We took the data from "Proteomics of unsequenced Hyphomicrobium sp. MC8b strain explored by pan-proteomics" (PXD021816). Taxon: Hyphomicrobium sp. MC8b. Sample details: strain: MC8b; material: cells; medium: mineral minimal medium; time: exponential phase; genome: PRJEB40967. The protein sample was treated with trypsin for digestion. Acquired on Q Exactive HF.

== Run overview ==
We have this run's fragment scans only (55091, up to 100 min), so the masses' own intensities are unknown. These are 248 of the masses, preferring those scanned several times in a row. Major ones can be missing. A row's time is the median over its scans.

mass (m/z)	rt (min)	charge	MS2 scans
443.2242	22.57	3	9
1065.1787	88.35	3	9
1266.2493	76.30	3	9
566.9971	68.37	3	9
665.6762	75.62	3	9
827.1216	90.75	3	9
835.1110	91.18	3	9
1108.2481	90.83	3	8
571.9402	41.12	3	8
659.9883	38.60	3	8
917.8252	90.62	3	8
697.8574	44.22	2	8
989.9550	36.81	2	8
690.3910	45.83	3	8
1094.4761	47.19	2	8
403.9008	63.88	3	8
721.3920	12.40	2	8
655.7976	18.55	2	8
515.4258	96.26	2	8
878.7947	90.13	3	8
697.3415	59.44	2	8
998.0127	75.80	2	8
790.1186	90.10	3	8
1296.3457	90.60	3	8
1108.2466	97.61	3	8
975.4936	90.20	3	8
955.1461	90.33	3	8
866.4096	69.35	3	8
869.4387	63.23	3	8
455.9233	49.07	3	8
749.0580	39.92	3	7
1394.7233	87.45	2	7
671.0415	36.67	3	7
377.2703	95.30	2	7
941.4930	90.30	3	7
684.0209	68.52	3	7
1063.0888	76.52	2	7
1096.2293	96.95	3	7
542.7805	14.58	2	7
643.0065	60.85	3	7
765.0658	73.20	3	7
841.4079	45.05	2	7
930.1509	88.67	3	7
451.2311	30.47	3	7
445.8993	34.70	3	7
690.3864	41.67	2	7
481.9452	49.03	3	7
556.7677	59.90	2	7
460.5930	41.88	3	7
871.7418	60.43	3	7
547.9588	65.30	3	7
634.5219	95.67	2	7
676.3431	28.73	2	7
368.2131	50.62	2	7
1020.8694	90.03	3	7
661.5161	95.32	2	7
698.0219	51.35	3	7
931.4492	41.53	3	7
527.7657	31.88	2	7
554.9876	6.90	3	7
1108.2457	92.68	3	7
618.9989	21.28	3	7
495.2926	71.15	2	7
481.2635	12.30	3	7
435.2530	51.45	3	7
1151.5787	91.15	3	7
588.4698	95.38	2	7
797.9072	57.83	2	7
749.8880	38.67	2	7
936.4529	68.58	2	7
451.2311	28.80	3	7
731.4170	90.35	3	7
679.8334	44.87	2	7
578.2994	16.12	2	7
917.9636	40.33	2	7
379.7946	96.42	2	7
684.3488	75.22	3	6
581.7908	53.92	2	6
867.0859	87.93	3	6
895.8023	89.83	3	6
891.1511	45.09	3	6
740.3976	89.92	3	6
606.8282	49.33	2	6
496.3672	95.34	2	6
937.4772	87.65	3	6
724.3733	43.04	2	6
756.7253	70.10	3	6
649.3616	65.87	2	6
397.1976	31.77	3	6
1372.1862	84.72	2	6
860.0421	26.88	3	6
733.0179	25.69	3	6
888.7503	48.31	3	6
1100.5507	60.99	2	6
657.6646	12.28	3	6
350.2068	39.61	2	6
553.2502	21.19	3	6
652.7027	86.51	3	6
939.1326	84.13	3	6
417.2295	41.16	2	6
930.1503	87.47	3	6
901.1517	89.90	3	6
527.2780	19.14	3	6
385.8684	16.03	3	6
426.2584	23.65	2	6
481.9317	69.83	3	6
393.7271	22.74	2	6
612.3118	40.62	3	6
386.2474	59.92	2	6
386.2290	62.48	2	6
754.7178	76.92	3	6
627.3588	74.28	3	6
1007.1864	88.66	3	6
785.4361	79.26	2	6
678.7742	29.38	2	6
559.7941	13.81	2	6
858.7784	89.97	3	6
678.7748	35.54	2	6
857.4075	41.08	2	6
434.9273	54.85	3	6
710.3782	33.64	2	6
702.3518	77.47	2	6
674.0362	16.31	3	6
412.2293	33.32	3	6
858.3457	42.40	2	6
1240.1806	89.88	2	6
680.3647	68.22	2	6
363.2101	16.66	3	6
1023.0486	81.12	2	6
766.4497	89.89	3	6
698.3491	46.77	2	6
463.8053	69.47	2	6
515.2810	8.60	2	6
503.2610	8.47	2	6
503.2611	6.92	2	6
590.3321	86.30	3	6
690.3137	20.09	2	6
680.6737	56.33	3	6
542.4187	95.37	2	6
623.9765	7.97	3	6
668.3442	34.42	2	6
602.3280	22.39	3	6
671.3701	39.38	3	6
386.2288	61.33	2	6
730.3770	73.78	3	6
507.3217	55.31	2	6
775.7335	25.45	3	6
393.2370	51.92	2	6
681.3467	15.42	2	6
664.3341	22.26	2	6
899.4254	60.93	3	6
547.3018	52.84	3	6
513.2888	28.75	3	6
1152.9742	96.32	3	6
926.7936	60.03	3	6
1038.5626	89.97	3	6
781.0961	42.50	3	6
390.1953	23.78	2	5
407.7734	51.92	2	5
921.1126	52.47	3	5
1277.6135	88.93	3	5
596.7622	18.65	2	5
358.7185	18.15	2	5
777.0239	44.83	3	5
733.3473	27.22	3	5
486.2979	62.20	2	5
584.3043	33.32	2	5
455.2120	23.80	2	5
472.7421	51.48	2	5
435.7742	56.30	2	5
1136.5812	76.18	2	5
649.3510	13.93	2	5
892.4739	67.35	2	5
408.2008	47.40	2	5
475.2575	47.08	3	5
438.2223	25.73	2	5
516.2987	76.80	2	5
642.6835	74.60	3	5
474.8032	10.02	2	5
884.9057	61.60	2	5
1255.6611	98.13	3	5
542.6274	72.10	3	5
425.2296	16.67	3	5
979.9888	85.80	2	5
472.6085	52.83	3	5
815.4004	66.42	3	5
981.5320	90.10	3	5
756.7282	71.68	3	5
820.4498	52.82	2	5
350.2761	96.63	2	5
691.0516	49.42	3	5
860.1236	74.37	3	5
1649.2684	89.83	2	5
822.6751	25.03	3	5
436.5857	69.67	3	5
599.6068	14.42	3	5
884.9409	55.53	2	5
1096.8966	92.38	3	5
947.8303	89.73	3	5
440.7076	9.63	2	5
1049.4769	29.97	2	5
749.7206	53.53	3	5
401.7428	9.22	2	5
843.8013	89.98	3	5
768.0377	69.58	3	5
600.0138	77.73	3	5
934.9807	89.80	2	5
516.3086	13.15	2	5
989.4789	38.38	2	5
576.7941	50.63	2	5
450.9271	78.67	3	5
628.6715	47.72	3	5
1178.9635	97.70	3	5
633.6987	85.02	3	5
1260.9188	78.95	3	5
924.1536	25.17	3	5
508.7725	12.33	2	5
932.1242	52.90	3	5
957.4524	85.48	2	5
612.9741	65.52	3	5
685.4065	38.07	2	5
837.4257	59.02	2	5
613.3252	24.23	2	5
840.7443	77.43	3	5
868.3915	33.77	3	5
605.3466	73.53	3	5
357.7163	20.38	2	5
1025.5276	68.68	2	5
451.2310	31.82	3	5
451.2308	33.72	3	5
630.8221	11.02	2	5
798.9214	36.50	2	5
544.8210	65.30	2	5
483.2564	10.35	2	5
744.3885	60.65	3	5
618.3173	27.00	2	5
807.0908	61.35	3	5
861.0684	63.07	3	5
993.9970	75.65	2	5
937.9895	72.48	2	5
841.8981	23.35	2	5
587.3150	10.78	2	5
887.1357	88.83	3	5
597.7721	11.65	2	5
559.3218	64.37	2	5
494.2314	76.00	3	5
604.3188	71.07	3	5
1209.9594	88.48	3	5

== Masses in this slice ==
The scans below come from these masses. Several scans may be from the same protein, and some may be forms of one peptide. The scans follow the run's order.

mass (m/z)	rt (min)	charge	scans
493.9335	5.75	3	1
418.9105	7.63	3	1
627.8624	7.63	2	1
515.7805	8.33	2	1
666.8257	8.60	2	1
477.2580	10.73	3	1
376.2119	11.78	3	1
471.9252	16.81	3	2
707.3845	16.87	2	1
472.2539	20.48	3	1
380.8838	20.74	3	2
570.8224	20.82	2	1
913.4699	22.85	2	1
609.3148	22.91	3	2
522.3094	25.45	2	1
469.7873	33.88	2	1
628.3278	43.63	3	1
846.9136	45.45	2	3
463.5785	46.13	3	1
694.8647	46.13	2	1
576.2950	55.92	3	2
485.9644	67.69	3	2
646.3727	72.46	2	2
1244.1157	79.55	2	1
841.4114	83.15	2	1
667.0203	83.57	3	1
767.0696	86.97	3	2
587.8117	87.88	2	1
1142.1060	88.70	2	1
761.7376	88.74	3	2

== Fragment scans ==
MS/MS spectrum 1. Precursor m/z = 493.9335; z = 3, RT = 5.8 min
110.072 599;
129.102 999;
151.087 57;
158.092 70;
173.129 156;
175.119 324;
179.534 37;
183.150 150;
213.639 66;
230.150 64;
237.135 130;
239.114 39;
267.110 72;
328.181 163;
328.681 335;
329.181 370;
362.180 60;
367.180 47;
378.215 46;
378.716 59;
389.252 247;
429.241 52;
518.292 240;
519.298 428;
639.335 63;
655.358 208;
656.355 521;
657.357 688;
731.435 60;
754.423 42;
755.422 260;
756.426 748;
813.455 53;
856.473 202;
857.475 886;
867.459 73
What each peak is: -
Putative peptide: none found

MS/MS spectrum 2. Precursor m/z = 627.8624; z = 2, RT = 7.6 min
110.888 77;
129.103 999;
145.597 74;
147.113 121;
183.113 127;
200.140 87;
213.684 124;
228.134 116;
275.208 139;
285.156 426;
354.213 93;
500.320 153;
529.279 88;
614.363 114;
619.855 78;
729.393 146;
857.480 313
What each peak is:
- 129.103: y1-18
- 285.156: b3
- 857.480: y8
- 500.320: y5
- 729.393: y7
- 275.208: y2
- 147.113: y1
- 228.134: b2
- 614.363: y6
- 354.213: int PGAK
- 200.140: a2
Putative peptide: LNGIKDNPGAKK (0.99)
Source protein: Large ribosomal subunit protein uL15 (rplO, N0BDG5, Hyphomicrobium denitrificans)

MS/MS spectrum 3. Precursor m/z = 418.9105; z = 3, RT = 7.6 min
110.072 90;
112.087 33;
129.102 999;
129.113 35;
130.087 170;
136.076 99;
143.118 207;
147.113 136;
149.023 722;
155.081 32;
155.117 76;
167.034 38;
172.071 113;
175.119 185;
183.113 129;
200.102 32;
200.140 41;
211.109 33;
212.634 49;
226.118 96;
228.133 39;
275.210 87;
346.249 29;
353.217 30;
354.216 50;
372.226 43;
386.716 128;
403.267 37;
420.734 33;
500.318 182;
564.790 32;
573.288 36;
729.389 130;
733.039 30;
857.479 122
Same neutral mass as scan 2, at another charge and at about the same time. Recurring here: scan 2's b2, y1, y2, y5, y7 and y8.
What each peak is:
- 129.102: y1-18
- 500.318: y5
- 130.087: y1-17
- 147.113: y1
- 729.389: y7
- 857.479: y8
- 226.118: int PGA
- 275.210: y2
- 354.216: int PGAK
- 200.140: a2
- 228.133: b2
- 403.267: y4
- 420.734: y8-17^2
- 211.109: b2-17
- 346.249: y3
Putative peptide: LNGIKDNPGAKK (0.99)
Source protein: Large ribosomal subunit protein uL15 (rplO, N0BDG5, Hyphomicrobium denitrificans)

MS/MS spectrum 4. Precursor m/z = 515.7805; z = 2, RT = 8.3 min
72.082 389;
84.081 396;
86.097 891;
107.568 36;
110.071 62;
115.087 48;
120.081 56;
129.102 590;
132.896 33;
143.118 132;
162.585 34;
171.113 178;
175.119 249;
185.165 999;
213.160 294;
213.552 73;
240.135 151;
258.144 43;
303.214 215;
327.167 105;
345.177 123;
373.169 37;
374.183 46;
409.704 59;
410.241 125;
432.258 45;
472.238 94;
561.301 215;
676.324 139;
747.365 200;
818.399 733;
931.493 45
What each peak is:
- 185.165: a2
- 86.097: immonium L/I
- 818.399: y7
- 84.081: immonium K-17
- 72.082: immonium V
- 213.160: b2
- 175.119: y1
- 303.214: y2
- 561.301: y4
- 747.365: y6
- 240.135: int EK-18
- 676.324: y5
- 409.704: y7^2
- 374.183: y6^2
- 432.258: y3
- 931.493: y8
- 258.144: int EK
Putative peptide: VLAADEEKR (0.50); else VIAADEEKR (0.50)
I/L variants: identical fragment masses.
Source protein: Large ribosomal subunit protein uL15 (rplO, N0BDG5, Hyphomicrobium denitrificans)

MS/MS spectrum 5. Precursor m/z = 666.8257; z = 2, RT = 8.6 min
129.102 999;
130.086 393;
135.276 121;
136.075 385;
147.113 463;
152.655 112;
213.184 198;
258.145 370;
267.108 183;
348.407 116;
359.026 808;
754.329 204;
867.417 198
What each peak is:
- 129.102: y1-18
- 147.113: y1
- 130.086: y1-17
- 136.075: immonium Y
- 258.145: y2-18
- 754.329: y6
- 867.417: y7
- 267.108: int EH
Putative peptide: KAEHIEEGYEK (0.90)
Source protein: Plasmid stabilization protein (HYPDE_36178, N0B9I3, Hyphomicrobium denitrificans)

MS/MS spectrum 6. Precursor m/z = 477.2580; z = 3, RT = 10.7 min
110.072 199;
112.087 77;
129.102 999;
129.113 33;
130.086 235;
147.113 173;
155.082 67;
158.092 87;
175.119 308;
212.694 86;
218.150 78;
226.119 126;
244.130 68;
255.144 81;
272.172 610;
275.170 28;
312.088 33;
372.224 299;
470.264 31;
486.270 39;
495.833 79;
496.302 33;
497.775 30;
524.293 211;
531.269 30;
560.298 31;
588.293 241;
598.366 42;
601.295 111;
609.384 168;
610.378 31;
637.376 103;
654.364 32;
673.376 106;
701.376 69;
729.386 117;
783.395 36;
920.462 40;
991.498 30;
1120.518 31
What each peak is:
- 129.102: y1-18
- 372.224: y4
- 588.293: b5
- 130.086: y1-17
- 524.293: b5-64
- 147.113: y1
- 226.119: int PGA
- 729.386: y7
- 601.295: y6
- 637.376: b6-64
- 218.150: y2
- 112.087: immonium R-17
- 701.376: b6
- 486.270: y5
- 129.113: immonium R
- 560.298: a5
- 531.269: b4
- 275.170: y3
Putative peptide: M(+15.99)RLNGIKDNPGAK (0.99)
Source protein: Large ribosomal subunit protein uL15 (rplO, N0BDG5, Hyphomicrobium denitrificans)

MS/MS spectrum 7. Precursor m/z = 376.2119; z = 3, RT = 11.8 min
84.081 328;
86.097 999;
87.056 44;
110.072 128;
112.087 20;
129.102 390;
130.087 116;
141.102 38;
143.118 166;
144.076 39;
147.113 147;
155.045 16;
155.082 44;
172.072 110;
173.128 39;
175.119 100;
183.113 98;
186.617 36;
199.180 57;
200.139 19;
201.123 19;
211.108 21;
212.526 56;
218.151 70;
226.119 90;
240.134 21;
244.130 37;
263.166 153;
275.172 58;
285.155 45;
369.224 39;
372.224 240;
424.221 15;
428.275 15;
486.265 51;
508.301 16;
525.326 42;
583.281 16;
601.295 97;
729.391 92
Against scan 3, the neutral mass is about 128.10 Da lighter. Recurring here: that scan's y1. Shifted by that mass: scan 3's y3 to 218.151 (y2 here), y4 to 275.172 (y3 here), y5 to 372.224 (y4 here), y7 to 601.295 (y6 here), y8 to 729.391 (y7 here).
What each peak is:
- 86.097: immonium L/I
- 129.102: y1-18
- 84.081: immonium K-17
- 372.224: y4
- 147.113: y1
- 130.087: y1-17
- 172.072: int NG
- 601.295: y6
- 729.391: y7
- 226.119: int PGA
- 218.151: y2
- 275.172: y3
- 486.265: y5
- 285.155: b3
- 87.056: immonium N
- 155.082: int PG
- 144.076: int NG-28
- 244.130: int KD
- 186.617: y4^2
- 211.108: b2-17
- 200.139: a2
- 201.123: y2-17
- 583.281: y6-18
Putative peptide: LNGIKDNPGAK (0.99)
Source protein: Large ribosomal subunit protein uL15 (rplO, N0BDG5, Hyphomicrobium denitrificans)

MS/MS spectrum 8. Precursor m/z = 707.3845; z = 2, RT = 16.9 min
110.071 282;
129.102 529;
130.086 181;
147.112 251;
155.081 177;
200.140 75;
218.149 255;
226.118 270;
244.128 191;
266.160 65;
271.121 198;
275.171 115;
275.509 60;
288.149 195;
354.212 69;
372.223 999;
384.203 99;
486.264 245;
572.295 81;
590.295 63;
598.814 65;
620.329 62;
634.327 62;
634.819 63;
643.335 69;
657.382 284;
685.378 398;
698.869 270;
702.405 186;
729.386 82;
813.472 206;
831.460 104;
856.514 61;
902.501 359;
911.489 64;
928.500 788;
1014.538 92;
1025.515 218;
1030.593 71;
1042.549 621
Against scan 6, the neutral mass is about 16.00 Da lighter. Recurring here: that scan's y1, y2, y3, y4, y5 and y7. Moved by the same mass: that scan's b5 to 572.295, b6 to 685.378.
What each peak is:
- 372.223: y4
- 928.500: b8
- 1042.549: b9
- 129.102: y1-18
- 685.378: b6
- 657.382: a6
- 698.869: parent-17^2
- 226.118: int PGA
- 218.149: y2
- 147.112: y1
- 486.264: y5
- 1025.515: b9-17
- 813.472: b7
- 271.121: b2-17
- 288.149: b2
- 244.128: int KD
- 130.086: y1-17
- 155.081: int PG
- 275.171: y3
- 384.203: b3-17
- 729.386: y7
- 572.295: b5
- 200.140: y2-18
- 354.212: y4-18
- 598.814: b11^2
- 590.295: b11-17^2
- 634.327: b12^2
Putative peptide: MRLNGIKDNPGAK (0.99)
Source protein: Large ribosomal subunit protein uL15 (rplO, N0BDG5, Hyphomicrobium denitrificans)

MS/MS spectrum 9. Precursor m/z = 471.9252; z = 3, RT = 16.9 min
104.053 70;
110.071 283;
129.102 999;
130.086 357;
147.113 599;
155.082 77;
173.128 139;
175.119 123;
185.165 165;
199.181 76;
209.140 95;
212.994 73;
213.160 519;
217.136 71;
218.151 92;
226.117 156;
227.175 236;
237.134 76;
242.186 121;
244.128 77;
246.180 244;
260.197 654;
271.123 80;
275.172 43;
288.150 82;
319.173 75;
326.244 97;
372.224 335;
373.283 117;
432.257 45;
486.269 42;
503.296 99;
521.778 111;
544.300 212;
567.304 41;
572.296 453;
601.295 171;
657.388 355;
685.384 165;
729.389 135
Same neutral mass as scan 8, at another charge and at about the same time. Recurring here: scan 8's b5, b6, y1, y2, y3, y4, y5 and y7.
What each peak is:
- 129.102: y1-18
- 147.113: y1
- 572.296: b5
- 130.086: y1-17
- 657.388: a6
- 372.224: y4
- 544.300: a5
- 601.295: y6
- 685.384: b6
- 226.117: int PGA
- 729.389: y7
- 521.778: b9^2
- 218.151: y2
- 288.150: b2
- 271.123: b2-17
- 104.053: immonium M
- 275.172: y3
- 486.269: y5
Putative peptide: MRLNGIKDNPGAK (0.99)
Source protein: Large ribosomal subunit protein uL15 (rplO, N0BDG5, Hyphomicrobium denitrificans)

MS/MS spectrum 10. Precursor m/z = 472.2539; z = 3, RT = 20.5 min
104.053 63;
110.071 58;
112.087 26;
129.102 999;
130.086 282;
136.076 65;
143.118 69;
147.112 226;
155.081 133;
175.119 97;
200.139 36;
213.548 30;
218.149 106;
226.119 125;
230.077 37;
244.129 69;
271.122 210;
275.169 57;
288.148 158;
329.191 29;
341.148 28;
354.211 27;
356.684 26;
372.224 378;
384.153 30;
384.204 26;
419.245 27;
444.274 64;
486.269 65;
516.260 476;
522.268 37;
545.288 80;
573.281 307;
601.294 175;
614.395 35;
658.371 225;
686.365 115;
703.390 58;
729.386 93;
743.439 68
Relative to scan 8, this peptide measures about 0.99 Da heavier. The peaks in common include that scan's b2, y1, y2, y3, y4, y5 and y7. Moved by the same mass: scan 8's b5 to 573.281, b6 to 686.365.
What each peak is:
- 129.102: y1-18
- 516.260: b4
- 372.224: y4
- 573.281: b5
- 130.086: y1-17
- 147.112: y1
- 658.371: a6
- 271.122: b2-17
- 601.294: y6
- 288.148: b2
- 155.081: int PG
- 226.119: int PGA
- 686.365: b6
- 218.149: y2
- 729.386: y7
- 545.288: a5
- 244.129: int KD
- 486.269: y5
- 104.053: immonium M
- 275.169: y3
- 230.077: int DN
- 522.268: b9^2
- 200.139: y2-18
- 384.153: int DNPG
- 354.211: y4-18
- 384.204: b3-17
- 112.087: immonium R-17
- 356.684: y7-17^2
Putative peptide: MRLN(+0.98)GIKDNPGAK (0.98)
Source protein: Large ribosomal subunit protein uL15 (rplO, N0BDG5, Hyphomicrobium denitrificans)

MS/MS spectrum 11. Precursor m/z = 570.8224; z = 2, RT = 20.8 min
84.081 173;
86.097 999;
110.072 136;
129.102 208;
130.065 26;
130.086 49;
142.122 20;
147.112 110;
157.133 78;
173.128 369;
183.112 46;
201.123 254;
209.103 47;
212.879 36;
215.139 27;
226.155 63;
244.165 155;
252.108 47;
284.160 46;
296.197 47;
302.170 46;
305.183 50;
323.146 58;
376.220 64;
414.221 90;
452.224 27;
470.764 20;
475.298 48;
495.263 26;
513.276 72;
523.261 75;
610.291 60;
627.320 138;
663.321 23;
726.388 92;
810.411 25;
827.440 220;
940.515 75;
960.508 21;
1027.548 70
What each peak is:
- 86.097: immonium L/I
- 173.128: a2
- 201.123: b2
- 827.440: y8
- 129.102: y1-18
- 84.081: immonium K-17
- 627.320: y6
- 110.072: immonium H
- 147.112: y1
- 726.388: y7
- 414.221: y8^2
- 940.515: y9
- 513.276: y5
- 1027.548: y10
- 376.220: y4
- 610.291: y6-17
- 323.146: int NHA
- 305.183: y3
- 130.086: y1-17
- 209.103: int HA
- 252.108: int NH
- 296.197: b3-18
- 284.160: int SIT-18
- 183.112: b2-18
- 302.170: int SIT
- 215.139: int IT
- 452.224: int TVNH
- 495.263: y5-18
- 810.411: y8-17
- 470.764: y9^2
Putative peptide: ISITVNHASAK (0.99)
Source protein: a variant or close relative of Large ribosomal subunit protein uL15 (rplO, N0BDG5, Hyphomicrobium denitrificans)

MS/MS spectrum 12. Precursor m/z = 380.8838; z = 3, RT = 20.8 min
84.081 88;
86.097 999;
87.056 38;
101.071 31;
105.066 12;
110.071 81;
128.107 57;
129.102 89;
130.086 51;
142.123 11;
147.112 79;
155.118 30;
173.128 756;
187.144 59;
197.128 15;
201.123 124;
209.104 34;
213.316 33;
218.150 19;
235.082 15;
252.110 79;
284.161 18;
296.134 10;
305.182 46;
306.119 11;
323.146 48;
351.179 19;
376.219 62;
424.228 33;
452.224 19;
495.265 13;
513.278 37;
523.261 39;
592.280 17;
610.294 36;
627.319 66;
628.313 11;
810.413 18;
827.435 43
Same neutral mass as scan 11, in a different charge state and at about the same time. The peaks in common include that scan's b2, y1, y3, y4, y5, y6 and y8.
What each peak is:
- 86.097: immonium L/I
- 173.128: a2
- 201.123: b2
- 129.102: y1-18
- 84.081: immonium K-17
- 110.071: immonium H
- 147.112: y1
- 252.110: int NH
- 627.319: y6
- 376.219: y4
- 130.086: y1-17
- 323.146: int NHA
- 305.182: y3
- 827.435: y8
- 87.056: immonium N
- 513.278: y5
- 610.294: y6-17
- 209.104: int HA
- 351.179: int VNH
- 218.150: y2
- 452.224: int TVNH
- 810.413: y8-17
- 495.265: y5-18
- 296.134: int HAS
Putative peptide: ISITVNHASAK (0.99)
Source protein: a variant or close relative of Large ribosomal subunit protein uL15 (rplO, N0BDG5, Hyphomicrobium denitrificans)

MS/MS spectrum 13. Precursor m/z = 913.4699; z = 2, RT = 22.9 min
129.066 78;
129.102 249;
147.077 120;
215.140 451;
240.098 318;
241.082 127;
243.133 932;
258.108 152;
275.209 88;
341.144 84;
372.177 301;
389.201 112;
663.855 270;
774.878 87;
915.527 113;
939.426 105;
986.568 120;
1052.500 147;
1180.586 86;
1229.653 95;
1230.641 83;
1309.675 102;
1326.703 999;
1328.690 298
What each peak is:
- 1326.703: y13
- 243.133: b2
- 215.140: a2
- 240.098: int EQ-18
- 372.177: b3
- 663.855: y13^2
- 129.102: y1-18
- 258.108: int EQ
- 986.568: y9
- 915.527: y8
- 1309.675: y13-17
- 1229.653: y12
- 275.209: y2
- 341.144: int PGGE
Putative peptide: LEEQPGGEAEQQAALKK (0.90)

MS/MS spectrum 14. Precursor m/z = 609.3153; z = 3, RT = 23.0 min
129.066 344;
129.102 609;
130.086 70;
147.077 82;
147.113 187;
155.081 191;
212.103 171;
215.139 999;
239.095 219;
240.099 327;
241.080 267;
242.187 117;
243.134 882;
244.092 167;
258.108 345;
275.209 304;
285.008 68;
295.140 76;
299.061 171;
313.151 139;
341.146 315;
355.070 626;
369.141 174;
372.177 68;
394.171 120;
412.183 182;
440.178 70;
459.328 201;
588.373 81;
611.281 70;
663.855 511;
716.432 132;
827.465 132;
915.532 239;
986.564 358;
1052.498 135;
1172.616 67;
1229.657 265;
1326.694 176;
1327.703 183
Same neutral mass as scan 13, in a different charge state and at about the same time. Recurring here: scan 13's b2, b3, y2, y8, y9, y12, y13 and y13^2.
What each peak is:
- 215.139: a2
- 243.134: b2
- 129.102: y1-18
- 663.855: y13^2
- 986.564: y9
- 258.108: int EQ
- 240.099: int EQ-18
- 341.146: int PGGE
- 275.209: y2
- 1229.657: y12
- 915.532: y8
- 459.328: y4
- 155.081: int PG
- 147.113: y1
- 1327.703: y13 13C
- 412.183: int EQPG
- 1326.694: y13
- 212.103: int PGG
- 244.092: int GGE
- 242.187: int LK
- 130.086: y1-17
- 372.177: b3
- 1172.616: y11
Putative peptide: LEEQPGGEAEQQAALKK (0.99)

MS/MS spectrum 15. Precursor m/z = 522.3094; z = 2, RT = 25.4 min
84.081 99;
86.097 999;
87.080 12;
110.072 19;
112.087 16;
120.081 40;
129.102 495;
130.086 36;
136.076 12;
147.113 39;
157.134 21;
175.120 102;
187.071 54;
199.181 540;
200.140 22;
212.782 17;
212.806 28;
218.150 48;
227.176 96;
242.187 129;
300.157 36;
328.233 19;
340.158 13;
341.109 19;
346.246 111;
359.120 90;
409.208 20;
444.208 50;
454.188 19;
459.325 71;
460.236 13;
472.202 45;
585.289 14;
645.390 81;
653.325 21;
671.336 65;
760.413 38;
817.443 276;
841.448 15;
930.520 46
What each peak is:
- 86.097: immonium L/I
- 199.181: a2
- 129.102: y1-18
- 817.443: y8
- 242.187: int IK
- 346.246: y3
- 84.081: immonium K-17
- 227.176: b2
- 359.120: int GDGE
- 645.390: y6
- 459.325: y4
- 187.071: int GE
- 218.150: y2
- 930.520: y9
- 147.113: y1
- 760.413: y7
- 130.086: y1-17
- 300.157: int GEI
- 200.140: y2-18
- 328.233: y3-18
- 585.289: b6
Putative peptide: LLGDGEIKAK (0.99)
Source protein: Large ribosomal subunit protein uL15 (rplO, N0BDG5, Hyphomicrobium denitrificans)

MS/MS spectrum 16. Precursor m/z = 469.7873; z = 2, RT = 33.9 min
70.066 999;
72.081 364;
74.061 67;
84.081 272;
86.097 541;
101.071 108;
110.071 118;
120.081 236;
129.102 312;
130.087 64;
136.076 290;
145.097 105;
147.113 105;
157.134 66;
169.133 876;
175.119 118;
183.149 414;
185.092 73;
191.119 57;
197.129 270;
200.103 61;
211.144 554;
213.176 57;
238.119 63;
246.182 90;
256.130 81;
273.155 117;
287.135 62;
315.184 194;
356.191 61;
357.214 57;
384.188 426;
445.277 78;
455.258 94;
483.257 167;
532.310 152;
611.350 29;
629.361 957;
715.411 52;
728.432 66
What each peak is:
- 70.066: immonium P
- 629.361: y6
- 169.133: int PV-28
- 211.144: b2
- 86.097: immonium L/I
- 384.188: int PSAQ
- 183.149: a2
- 72.081: immonium V
- 129.102: y1-18
- 84.081: immonium K-17
- 197.129: int PV
- 315.184: y6^2
- 483.257: int PSAQV
- 532.310: y5
- 101.071: immonium Q
- 147.113: y1
- 246.182: y2
- 256.130: int PSA
- 445.277: y4
- 185.092: int PS
- 728.432: y7
- 130.087: y1-17
- 238.119: int PSA-18
- 287.135: int SAQ
- 200.103: int AQ
- 357.214: y3-17
- 611.350: y6-18
Putative peptide: LPVPSAQVK (0.99)
Source protein: 3-phosphoshikimate 1-carboxyvinyltransferase (aroA, A0A1I7MV05, Hyphomicrobium facile)

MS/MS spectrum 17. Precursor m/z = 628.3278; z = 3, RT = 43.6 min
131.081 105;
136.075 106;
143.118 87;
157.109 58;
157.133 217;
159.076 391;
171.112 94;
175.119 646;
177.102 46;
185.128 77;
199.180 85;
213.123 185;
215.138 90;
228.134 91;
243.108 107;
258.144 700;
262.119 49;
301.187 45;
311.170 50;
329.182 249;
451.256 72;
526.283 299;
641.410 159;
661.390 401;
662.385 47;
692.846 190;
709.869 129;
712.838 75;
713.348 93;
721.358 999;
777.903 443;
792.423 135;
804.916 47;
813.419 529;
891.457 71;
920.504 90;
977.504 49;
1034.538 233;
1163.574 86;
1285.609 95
What each peak is:
- 721.358: y13^2
- 258.144: b3
- 175.119: y1
- 813.419: y15^2
- 777.903: y14^2
- 661.390: y5-17
- 159.076: b2
- 526.283: y9^2
- 329.182: b4
- 1034.538: y9-17
- 157.133: int AI-28
- 692.846: y12^2
- 792.423: y6-17
- 243.108: int GGQ
- 131.081: a2
- 171.112: int VA
- 228.134: int GVA
- 143.118: int VA-28
- 1163.574: y10-17
- 185.128: int AI
- 451.256: y3-17
- 891.457: y17^2
- 157.109: y1-18
- 311.170: b4-18
- 262.119: int GGF
- 977.504: y8-17
- 301.187: a4
Putative peptide: TGVAIGGFEGGQMPLHRR (0.90)
Source protein: Large ribosomal subunit protein uL15 (rplO, N0BDG5, Hyphomicrobium denitrificans)

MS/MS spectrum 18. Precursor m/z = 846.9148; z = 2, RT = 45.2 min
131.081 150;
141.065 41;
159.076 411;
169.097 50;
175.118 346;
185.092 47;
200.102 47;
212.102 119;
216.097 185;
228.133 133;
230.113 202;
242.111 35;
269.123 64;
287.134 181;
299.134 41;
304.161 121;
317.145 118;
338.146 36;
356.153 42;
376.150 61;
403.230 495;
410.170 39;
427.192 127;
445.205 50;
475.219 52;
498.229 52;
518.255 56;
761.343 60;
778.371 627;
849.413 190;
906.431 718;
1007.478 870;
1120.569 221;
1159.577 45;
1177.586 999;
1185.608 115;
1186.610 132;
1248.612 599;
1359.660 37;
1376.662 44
What each peak is: -
Putative peptide: no reliable match

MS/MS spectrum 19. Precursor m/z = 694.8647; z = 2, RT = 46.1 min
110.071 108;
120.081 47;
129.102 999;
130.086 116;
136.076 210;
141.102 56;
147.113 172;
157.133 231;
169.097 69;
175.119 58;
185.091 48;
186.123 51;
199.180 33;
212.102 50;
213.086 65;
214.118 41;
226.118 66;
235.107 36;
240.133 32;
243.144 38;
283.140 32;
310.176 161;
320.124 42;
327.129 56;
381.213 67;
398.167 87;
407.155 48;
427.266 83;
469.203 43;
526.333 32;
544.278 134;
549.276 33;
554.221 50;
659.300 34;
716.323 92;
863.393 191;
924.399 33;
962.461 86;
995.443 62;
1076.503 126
What each peak is:
- 129.102: y1-18
- 157.133: a2
- 136.076: immonium Y
- 863.393: y7
- 147.113: y1
- 310.176: y2
- 544.278: y4
- 1076.503: y9
- 130.086: y1-17
- 716.323: y6
- 962.461: y8
- 427.266: b4
- 381.213: y3
- 186.123: int NV-28
- 407.155: int GDYA
- 120.081: immonium F
- 320.124: int FGD
- 214.118: int NV
- 243.144: int KN
- 235.107: int YA
- 659.300: y5
- 526.333: b5
Putative peptide: AIKNVFGDYAYK (0.99)

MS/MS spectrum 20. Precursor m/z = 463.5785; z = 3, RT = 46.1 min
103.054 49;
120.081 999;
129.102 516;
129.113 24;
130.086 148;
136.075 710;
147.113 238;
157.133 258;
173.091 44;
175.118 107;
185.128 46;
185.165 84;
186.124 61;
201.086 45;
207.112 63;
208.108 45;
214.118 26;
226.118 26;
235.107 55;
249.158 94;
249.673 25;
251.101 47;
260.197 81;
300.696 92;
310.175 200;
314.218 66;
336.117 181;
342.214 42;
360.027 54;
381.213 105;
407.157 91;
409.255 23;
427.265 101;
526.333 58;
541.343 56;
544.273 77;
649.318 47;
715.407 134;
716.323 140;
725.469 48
The same neutral mass as scan 19, at another charge and at about the same time. Shared peaks include that scan's b4, b5, y1, y2, y3, y4 and y6.
What each peak is:
- 120.081: immonium F
- 136.075: immonium Y
- 129.102: y1-18
- 157.133: a2
- 147.113: y1
- 310.175: y2
- 336.117: int GDY
- 130.086: y1-17
- 716.323: y6
- 381.213: y3
- 427.265: b4
- 407.157: int GDYA
- 544.273: y4
- 207.112: int YA-28
- 186.124: int NV-28
- 526.333: b5
- 235.107: int YA
- 185.128: b2
- 342.214: int KNV
- 214.118: int NV
- 409.255: b4-18
Putative peptide: AIKNVFGDYAYK (0.99)

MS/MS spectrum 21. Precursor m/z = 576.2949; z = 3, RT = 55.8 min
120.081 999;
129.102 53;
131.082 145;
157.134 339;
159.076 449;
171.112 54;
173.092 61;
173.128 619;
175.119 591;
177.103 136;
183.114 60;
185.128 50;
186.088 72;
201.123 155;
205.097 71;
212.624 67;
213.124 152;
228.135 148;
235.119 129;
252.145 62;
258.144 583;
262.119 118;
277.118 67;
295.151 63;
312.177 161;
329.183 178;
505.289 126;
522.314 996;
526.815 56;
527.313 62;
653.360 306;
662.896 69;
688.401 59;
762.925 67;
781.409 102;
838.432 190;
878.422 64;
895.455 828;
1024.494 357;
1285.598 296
Compared with scan 17, this peptide measures about 156.10 Da lighter. Shared peaks include scan 17's b2, b3, b4 and y1.
What each peak is:
- 120.081: immonium F
- 522.314: y4
- 895.455: y8
- 175.119: y1
- 258.144: b3
- 159.076: b2
- 1024.494: y9
- 157.134: int AI-28
- 653.360: y5
- 1285.598: y12
- 838.432: y7
- 329.183: b4
- 312.177: y2
- 228.135: int GVA
- 131.082: a2
- 177.103: int GF-28
- 505.289: y4-17
- 262.119: int GGF
- 781.409: y6
- 186.088: int GQ
- 205.097: int GF
- 277.118: int FE
- 878.422: y8-17
- 295.151: y2-17
- 171.112: int VA
- 185.128: int AI
Putative peptide: TGVAIGGFEGGQMPLHR (0.99)
Source protein: Large ribosomal subunit protein uL15 (rplO, N0BDG5, Hyphomicrobium denitrificans)

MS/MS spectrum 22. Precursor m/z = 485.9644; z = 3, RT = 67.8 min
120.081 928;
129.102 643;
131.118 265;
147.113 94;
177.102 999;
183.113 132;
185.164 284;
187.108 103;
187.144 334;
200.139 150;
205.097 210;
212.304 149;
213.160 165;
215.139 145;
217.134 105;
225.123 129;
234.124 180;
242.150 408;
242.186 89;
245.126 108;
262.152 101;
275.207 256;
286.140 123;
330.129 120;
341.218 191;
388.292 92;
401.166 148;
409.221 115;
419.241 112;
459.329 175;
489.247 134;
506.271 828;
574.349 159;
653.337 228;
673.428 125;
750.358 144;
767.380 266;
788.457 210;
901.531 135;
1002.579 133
What each peak is: -
Putative peptide: no confident match

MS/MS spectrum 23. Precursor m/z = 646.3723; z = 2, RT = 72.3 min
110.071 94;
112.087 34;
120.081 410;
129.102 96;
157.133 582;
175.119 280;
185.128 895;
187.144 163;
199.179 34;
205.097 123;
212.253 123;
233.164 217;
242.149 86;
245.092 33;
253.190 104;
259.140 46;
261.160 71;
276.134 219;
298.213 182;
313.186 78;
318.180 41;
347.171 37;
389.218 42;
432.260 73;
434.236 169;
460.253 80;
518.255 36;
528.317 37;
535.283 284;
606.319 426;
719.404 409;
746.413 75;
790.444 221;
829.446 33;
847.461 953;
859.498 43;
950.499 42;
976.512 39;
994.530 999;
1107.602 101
What each peak is:
- 994.530: y10
- 847.461: y9
- 185.128: b2
- 157.133: a2
- 606.319: y6
- 120.081: immonium F
- 719.404: y7
- 535.283: y5
- 175.119: y1
- 790.444: y8
- 276.134: int FGA
- 233.164: int IF-28
- 298.213: b3
- 434.236: y4
- 205.097: int FG
- 242.149: int GAL
- 313.186: int GALA
- 261.160: int IF
- 259.140: y2-17
- 389.218: int IFGA
- 318.180: int IFG
- 976.512: y10-18
- 518.255: y5-17
- 112.087: immonium R-17
- 829.446: y9-18
Putative peptide: ALIFGALATGTTR (0.99)
Source protein: 3-phosphoshikimate 1-carboxyvinyltransferase (aroA, A0A1I7MV05, Hyphomicrobium facile)

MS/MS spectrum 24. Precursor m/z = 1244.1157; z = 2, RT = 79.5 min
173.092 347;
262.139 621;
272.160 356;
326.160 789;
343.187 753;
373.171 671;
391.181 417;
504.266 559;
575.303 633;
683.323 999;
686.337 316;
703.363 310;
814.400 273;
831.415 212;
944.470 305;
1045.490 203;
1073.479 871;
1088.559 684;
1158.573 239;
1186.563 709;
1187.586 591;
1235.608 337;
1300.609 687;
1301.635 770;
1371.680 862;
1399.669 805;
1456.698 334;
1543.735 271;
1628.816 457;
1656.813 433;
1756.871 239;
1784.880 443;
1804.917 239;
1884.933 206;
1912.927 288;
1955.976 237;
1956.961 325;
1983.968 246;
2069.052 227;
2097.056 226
What each peak is:
- 683.323: b5
- 1073.479: b8
- 1371.680: a11
- 1399.669: b11
- 326.160: b2-17
- 343.187: b2
- 1186.563: b9
- 1300.609: b10
- 1088.559: y10
- 262.139: y2
- 272.160: int GTL
- 1235.608: parent-17^2
- 1456.698: b12
- 1804.917: y16
- 1158.573: a9
- 1045.490: a8
Putative peptide: WRPQDFNEINVGTLQQAIDDK (0.90)
Source protein: Large ribosomal subunit protein uL15 (rplO, N0BDG5, Hyphomicrobium denitrificans)

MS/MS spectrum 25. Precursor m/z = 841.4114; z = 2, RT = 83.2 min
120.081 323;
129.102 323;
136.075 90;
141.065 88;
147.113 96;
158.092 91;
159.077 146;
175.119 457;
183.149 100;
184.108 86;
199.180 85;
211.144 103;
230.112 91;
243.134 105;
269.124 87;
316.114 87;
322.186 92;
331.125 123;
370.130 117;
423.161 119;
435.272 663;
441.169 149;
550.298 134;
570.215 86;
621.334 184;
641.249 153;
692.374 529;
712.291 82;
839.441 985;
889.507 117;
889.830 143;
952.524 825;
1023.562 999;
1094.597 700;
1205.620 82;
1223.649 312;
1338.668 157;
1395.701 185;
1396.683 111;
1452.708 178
What each peak is:
- 1023.562: y9
- 839.441: y7
- 952.524: y8
- 1094.597: y10
- 435.272: y3
- 692.374: y6
- 175.119: y1
- 120.081: immonium F
- 1223.649: y11
- 1395.701: y13
- 621.334: y5
- 1452.708: y14
- 1338.668: y12
- 641.249: b8-18
- 441.169: b6-18
- 159.077: int GT
- 550.298: y4
- 331.125: int TGGD
- 322.186: y2
- 158.092: y1-17
- 230.112: b3
- 141.065: int GT-18
- 316.114: int DEA
- 269.124: b4-18
- 570.215: b7-18
- 712.291: b9-18
Putative peptide: AGTGGDEAALFAADLFR (0.99)
Source protein: Peptide chain release factor 1 (prfA, A0A1I7NU97, Hyphomicrobium facile)

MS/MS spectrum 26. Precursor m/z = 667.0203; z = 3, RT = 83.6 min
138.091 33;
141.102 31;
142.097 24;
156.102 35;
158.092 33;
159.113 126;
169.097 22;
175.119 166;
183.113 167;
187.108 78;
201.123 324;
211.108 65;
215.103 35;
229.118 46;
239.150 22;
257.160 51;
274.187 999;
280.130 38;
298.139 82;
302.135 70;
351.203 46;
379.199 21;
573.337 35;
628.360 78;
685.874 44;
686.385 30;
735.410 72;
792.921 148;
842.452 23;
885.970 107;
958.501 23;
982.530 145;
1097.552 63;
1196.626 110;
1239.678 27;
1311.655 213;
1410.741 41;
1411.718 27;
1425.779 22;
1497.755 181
What each peak is:
- 274.187: y2
- 201.123: a2
- 175.119: y1
- 792.921: y14^2
- 159.113: int VS-28
- 885.970: y16^2
- 298.139: b3-18
- 187.108: int VS
- 628.360: y11^2
- 735.410: y13^2
- 302.135: int SVD
- 211.108: b2-18
- 257.160: y2-17
- 229.118: b2
- 685.874: y12^2
- 215.103: int VD
- 158.092: y1-17
- 842.452: y15^2
- 169.097: int VS-18
Putative peptide: EVSVDVDNAVRDIIAEVR (0.85); else anything else (0.15)

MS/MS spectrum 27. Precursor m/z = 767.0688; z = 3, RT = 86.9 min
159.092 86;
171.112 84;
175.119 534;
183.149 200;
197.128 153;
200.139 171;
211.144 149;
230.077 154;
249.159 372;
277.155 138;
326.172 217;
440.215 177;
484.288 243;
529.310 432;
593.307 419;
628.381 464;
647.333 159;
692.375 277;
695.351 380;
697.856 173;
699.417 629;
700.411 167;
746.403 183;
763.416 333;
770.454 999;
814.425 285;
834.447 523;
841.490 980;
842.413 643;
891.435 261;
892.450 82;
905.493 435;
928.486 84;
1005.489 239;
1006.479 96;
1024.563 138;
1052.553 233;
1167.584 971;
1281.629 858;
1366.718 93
What each peak is:
- 770.454: y8-64
- 841.490: y9-64
- 1167.584: b9
- 1281.629: b10
- 842.413: b6
- 699.417: y7-64
- 175.119: y1
- 834.447: y8
- 628.381: y6-64
- 905.493: y9
- 529.310: y5-64
- 593.307: y5
- 695.351: b5
- 763.416: y7
- 814.425: a6
- 692.375: y6
- 1052.553: b8
- 326.172: int PLD
- 183.149: int PL-28
- 440.215: int PLDN
- 697.856: b11^2
- 230.077: int DN
- 211.144: int PL
- 1024.563: a8
- 171.112: int AV
Putative peptide: FVYREFPLDNLAAAVSM(+15.99)LAR (0.99)

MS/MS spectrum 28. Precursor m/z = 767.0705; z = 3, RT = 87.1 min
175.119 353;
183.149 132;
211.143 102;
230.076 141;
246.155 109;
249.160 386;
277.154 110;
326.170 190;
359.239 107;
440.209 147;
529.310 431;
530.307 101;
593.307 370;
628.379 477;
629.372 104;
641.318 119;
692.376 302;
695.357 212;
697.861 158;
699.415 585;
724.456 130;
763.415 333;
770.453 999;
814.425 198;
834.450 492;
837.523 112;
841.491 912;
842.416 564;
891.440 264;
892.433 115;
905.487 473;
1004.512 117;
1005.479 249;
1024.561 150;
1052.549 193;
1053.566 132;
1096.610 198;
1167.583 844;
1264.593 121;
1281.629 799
Same precursor as scan 27 and at about the same time. Recurring here: scan 27's b10, b11^2, y1, y5, y6, y7, y8 and y9.
What each peak is:
- 770.453: y8-64
- 841.491: y9-64
- 1167.583: b9
- 1281.629: b10
- 699.415: y7-64
- 842.416: b6
- 834.450: y8
- 628.379: y6-64
- 905.487: y9
- 529.310: y5-64
- 593.307: y5
- 175.119: y1
- 763.415: y7
- 692.376: y6
- 695.357: b5
- 814.425: a6
- 1052.549: b8
- 326.170: int PLD
- 697.861: b11^2
- 1024.561: a8
- 230.076: int DN
- 183.149: int PL-28
- 1264.593: b10-17
- 641.318: b10^2
- 246.155: y2
- 359.239: y3
- 211.143: int PL
Putative peptide: FVYREFPLDNLAAAVSM(+15.99)LAR (0.99)

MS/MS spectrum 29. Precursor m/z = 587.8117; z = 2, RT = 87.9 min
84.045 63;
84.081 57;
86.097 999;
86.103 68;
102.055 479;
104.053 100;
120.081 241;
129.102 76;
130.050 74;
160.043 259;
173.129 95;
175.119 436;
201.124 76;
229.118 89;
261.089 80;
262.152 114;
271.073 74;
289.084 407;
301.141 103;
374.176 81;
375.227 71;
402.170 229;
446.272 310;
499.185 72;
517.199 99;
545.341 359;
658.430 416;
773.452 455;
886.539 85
What each peak is:
- 86.097: immonium L/I
- 102.055: immonium E
- 773.452: y7
- 175.119: y1
- 658.430: y6
- 289.084: b2
- 545.341: y5
- 446.272: y4
- 160.043: b1
- 402.170: b3
- 262.152: y2
- 104.053: immonium M
- 517.199: b4
- 173.129: int LS-28
- 229.118: int LD
- 886.539: y8
- 374.176: a3
- 261.089: a2
- 201.124: int LS
- 271.073: b2-18
- 499.185: b4-18
- 84.045: immonium E-18
Putative peptide: (+27.99)-MELDIVALSR (0.90)
Source protein: Cytochrome bd-I ubiquinol oxidase subunit 1 apoprotein (SAMN04488557_1365, A0A1I7N5G5, Hyphomicrobium facile)

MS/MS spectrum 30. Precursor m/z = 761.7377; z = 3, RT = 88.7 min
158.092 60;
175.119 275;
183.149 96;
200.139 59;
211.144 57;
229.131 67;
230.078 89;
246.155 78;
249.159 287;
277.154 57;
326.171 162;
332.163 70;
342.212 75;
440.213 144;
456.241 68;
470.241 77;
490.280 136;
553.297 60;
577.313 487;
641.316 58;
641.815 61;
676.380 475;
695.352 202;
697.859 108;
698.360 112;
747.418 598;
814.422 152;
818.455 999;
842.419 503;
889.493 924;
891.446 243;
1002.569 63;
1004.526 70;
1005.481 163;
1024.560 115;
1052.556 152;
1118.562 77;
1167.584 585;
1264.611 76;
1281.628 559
Against scan 27, the neutral mass is about 15.99 Da lighter. Shared peaks include scan 27's b5, b6, b8, b9, b10, b11^2 and y1. Moved by the same mass: that scan's y5 to 577.313, y6 to 676.380, y7 to 747.418, y8 to 818.455, y9 to 889.493.
What each peak is:
- 818.455: y8
- 889.493: y9
- 747.418: y7
- 1167.584: b9
- 1281.628: b10
- 842.419: b6
- 577.313: y5
- 676.380: y6
- 175.119: y1
- 695.352: b5
- 326.171: int PLD
- 1052.556: b8
- 814.422: a6
- 440.213: int PLDN
- 490.280: y4
- 1024.560: a8
- 698.360: b11^2 13C
- 697.859: b11^2
- 183.149: int PL-28
- 230.078: int DN
- 246.155: y2
- 470.241: b7^2
- 1264.611: b10-17
- 342.212: y3-17
- 332.163: int SML
- 229.131: b2-18
- 1002.569: y10
- 641.815: b10^2 13C
- 158.092: y1-17
- 553.297: int PLDNL
- 641.316: b10^2
- 211.144: int PL
Putative peptide: FVYREFPLDNLAAAVSMLAR (0.99)

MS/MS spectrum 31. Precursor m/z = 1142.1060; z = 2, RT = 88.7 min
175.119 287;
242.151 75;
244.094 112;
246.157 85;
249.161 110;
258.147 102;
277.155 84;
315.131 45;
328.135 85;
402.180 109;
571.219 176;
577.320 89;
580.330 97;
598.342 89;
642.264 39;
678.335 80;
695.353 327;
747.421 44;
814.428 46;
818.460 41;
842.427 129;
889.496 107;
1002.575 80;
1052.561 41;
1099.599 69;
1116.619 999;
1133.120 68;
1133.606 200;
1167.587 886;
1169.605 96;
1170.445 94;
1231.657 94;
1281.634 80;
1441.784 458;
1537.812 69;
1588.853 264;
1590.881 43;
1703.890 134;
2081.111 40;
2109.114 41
The same neutral mass as scan 30, in a different charge state and at about the same time. Shared peaks include scan 30's b10, y1, y2, y5, y7, y8, y9 and y10.
What each peak is:
- 1116.619: y11
- 1167.587: b9
- 1441.784: y14
- 695.353: b5
- 175.119: y1
- 1588.853: y15
- 1133.606: parent-17^2
- 842.427: b6
- 889.496: y9
- 258.147: int AVS
- 1231.657: y12
- 577.320: y5
- 246.157: y2
- 1002.575: y10
- 1281.634: b10
- 678.335: b5-17
- 242.151: int AAV
- 1099.599: y11-17
- 814.428: a6
- 747.421: y7
- 818.460: y8
- 2109.114: b19
- 1052.561: b8
Putative peptide: FVYREFPLDNLAAAVSMLAR (0.99)

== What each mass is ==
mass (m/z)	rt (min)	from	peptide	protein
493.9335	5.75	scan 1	unknown	-
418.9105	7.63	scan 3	LNGIKDNPGAKK	rplO
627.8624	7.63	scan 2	LNGIKDNPGAKK	rplO
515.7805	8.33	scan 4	VLAADEEKR (I or L uncertain)	rplO
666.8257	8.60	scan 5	KAEHIEEGYEK	Plasmid stabilization protein (N0B9I3)
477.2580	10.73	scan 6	M(+15.99)RLNGIKDNPGAK	rplO
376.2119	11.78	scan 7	LNGIKDNPGAK	rplO
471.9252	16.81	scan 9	MRLNGIKDNPGAK	rplO
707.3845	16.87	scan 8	MRLNGIKDNPGAK	rplO
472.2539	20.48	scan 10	MRLN(+0.98)GIKDNPGAK	rplO
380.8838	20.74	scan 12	ISITVNHASAK	a variant or close relative of rplO
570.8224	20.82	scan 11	ISITVNHASAK	a variant or close relative of rplO
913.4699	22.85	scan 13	LEEQPGGEAEQQAALKK	-
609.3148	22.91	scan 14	LEEQPGGEAEQQAALKK	-
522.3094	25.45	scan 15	LLGDGEIKAK	rplO
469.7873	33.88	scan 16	LPVPSAQVK	aroA
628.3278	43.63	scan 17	TGVAIGGFEGGQMPLHRR	rplO
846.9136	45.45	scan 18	unknown	-
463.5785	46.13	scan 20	AIKNVFGDYAYK	-
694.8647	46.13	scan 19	AIKNVFGDYAYK	-
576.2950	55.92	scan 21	TGVAIGGFEGGQMPLHR	rplO
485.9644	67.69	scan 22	unknown	-
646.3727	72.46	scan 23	ALIFGALATGTTR	aroA
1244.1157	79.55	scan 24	WRPQDFNEINVGTLQQAIDDK	rplO
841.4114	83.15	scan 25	AGTGGDEAALFAADLFR	prfA
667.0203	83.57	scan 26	EVSVDVDNAVRDIIAEVR	-
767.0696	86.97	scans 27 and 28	FVYREFPLDNLAAAVSM(+15.99)LAR	-
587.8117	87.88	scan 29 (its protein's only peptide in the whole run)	(+27.99)-MELDIVALSR	Cytochrome bd-I ubiquinol oxidase subunit 1 apoprotein (A0A1I7N5G5) (rests on one peptide)
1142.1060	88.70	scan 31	FVYREFPLDNLAAAVSMLAR	-
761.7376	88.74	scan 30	FVYREFPLDNLAAAVSMLAR	-

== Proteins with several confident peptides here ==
- Scans 2, 3, 4, 6, 7, 8, 9, 10, 11, 12, 15, 17, 21 and 24: 9 peptides of Large ribosomal subunit protein uL15 (rplO, N0BDG5, Hyphomicrobium denitrificans) or of its close relatives.
- Scans 16 and 23: 2 peptides of 3-phosphoshikimate 1-carboxyvinyltransferase (aroA, A0A1I7MV05, Hyphomicrobium facile). These scans cover residues 48-60 and 183-191 of its 461 residues.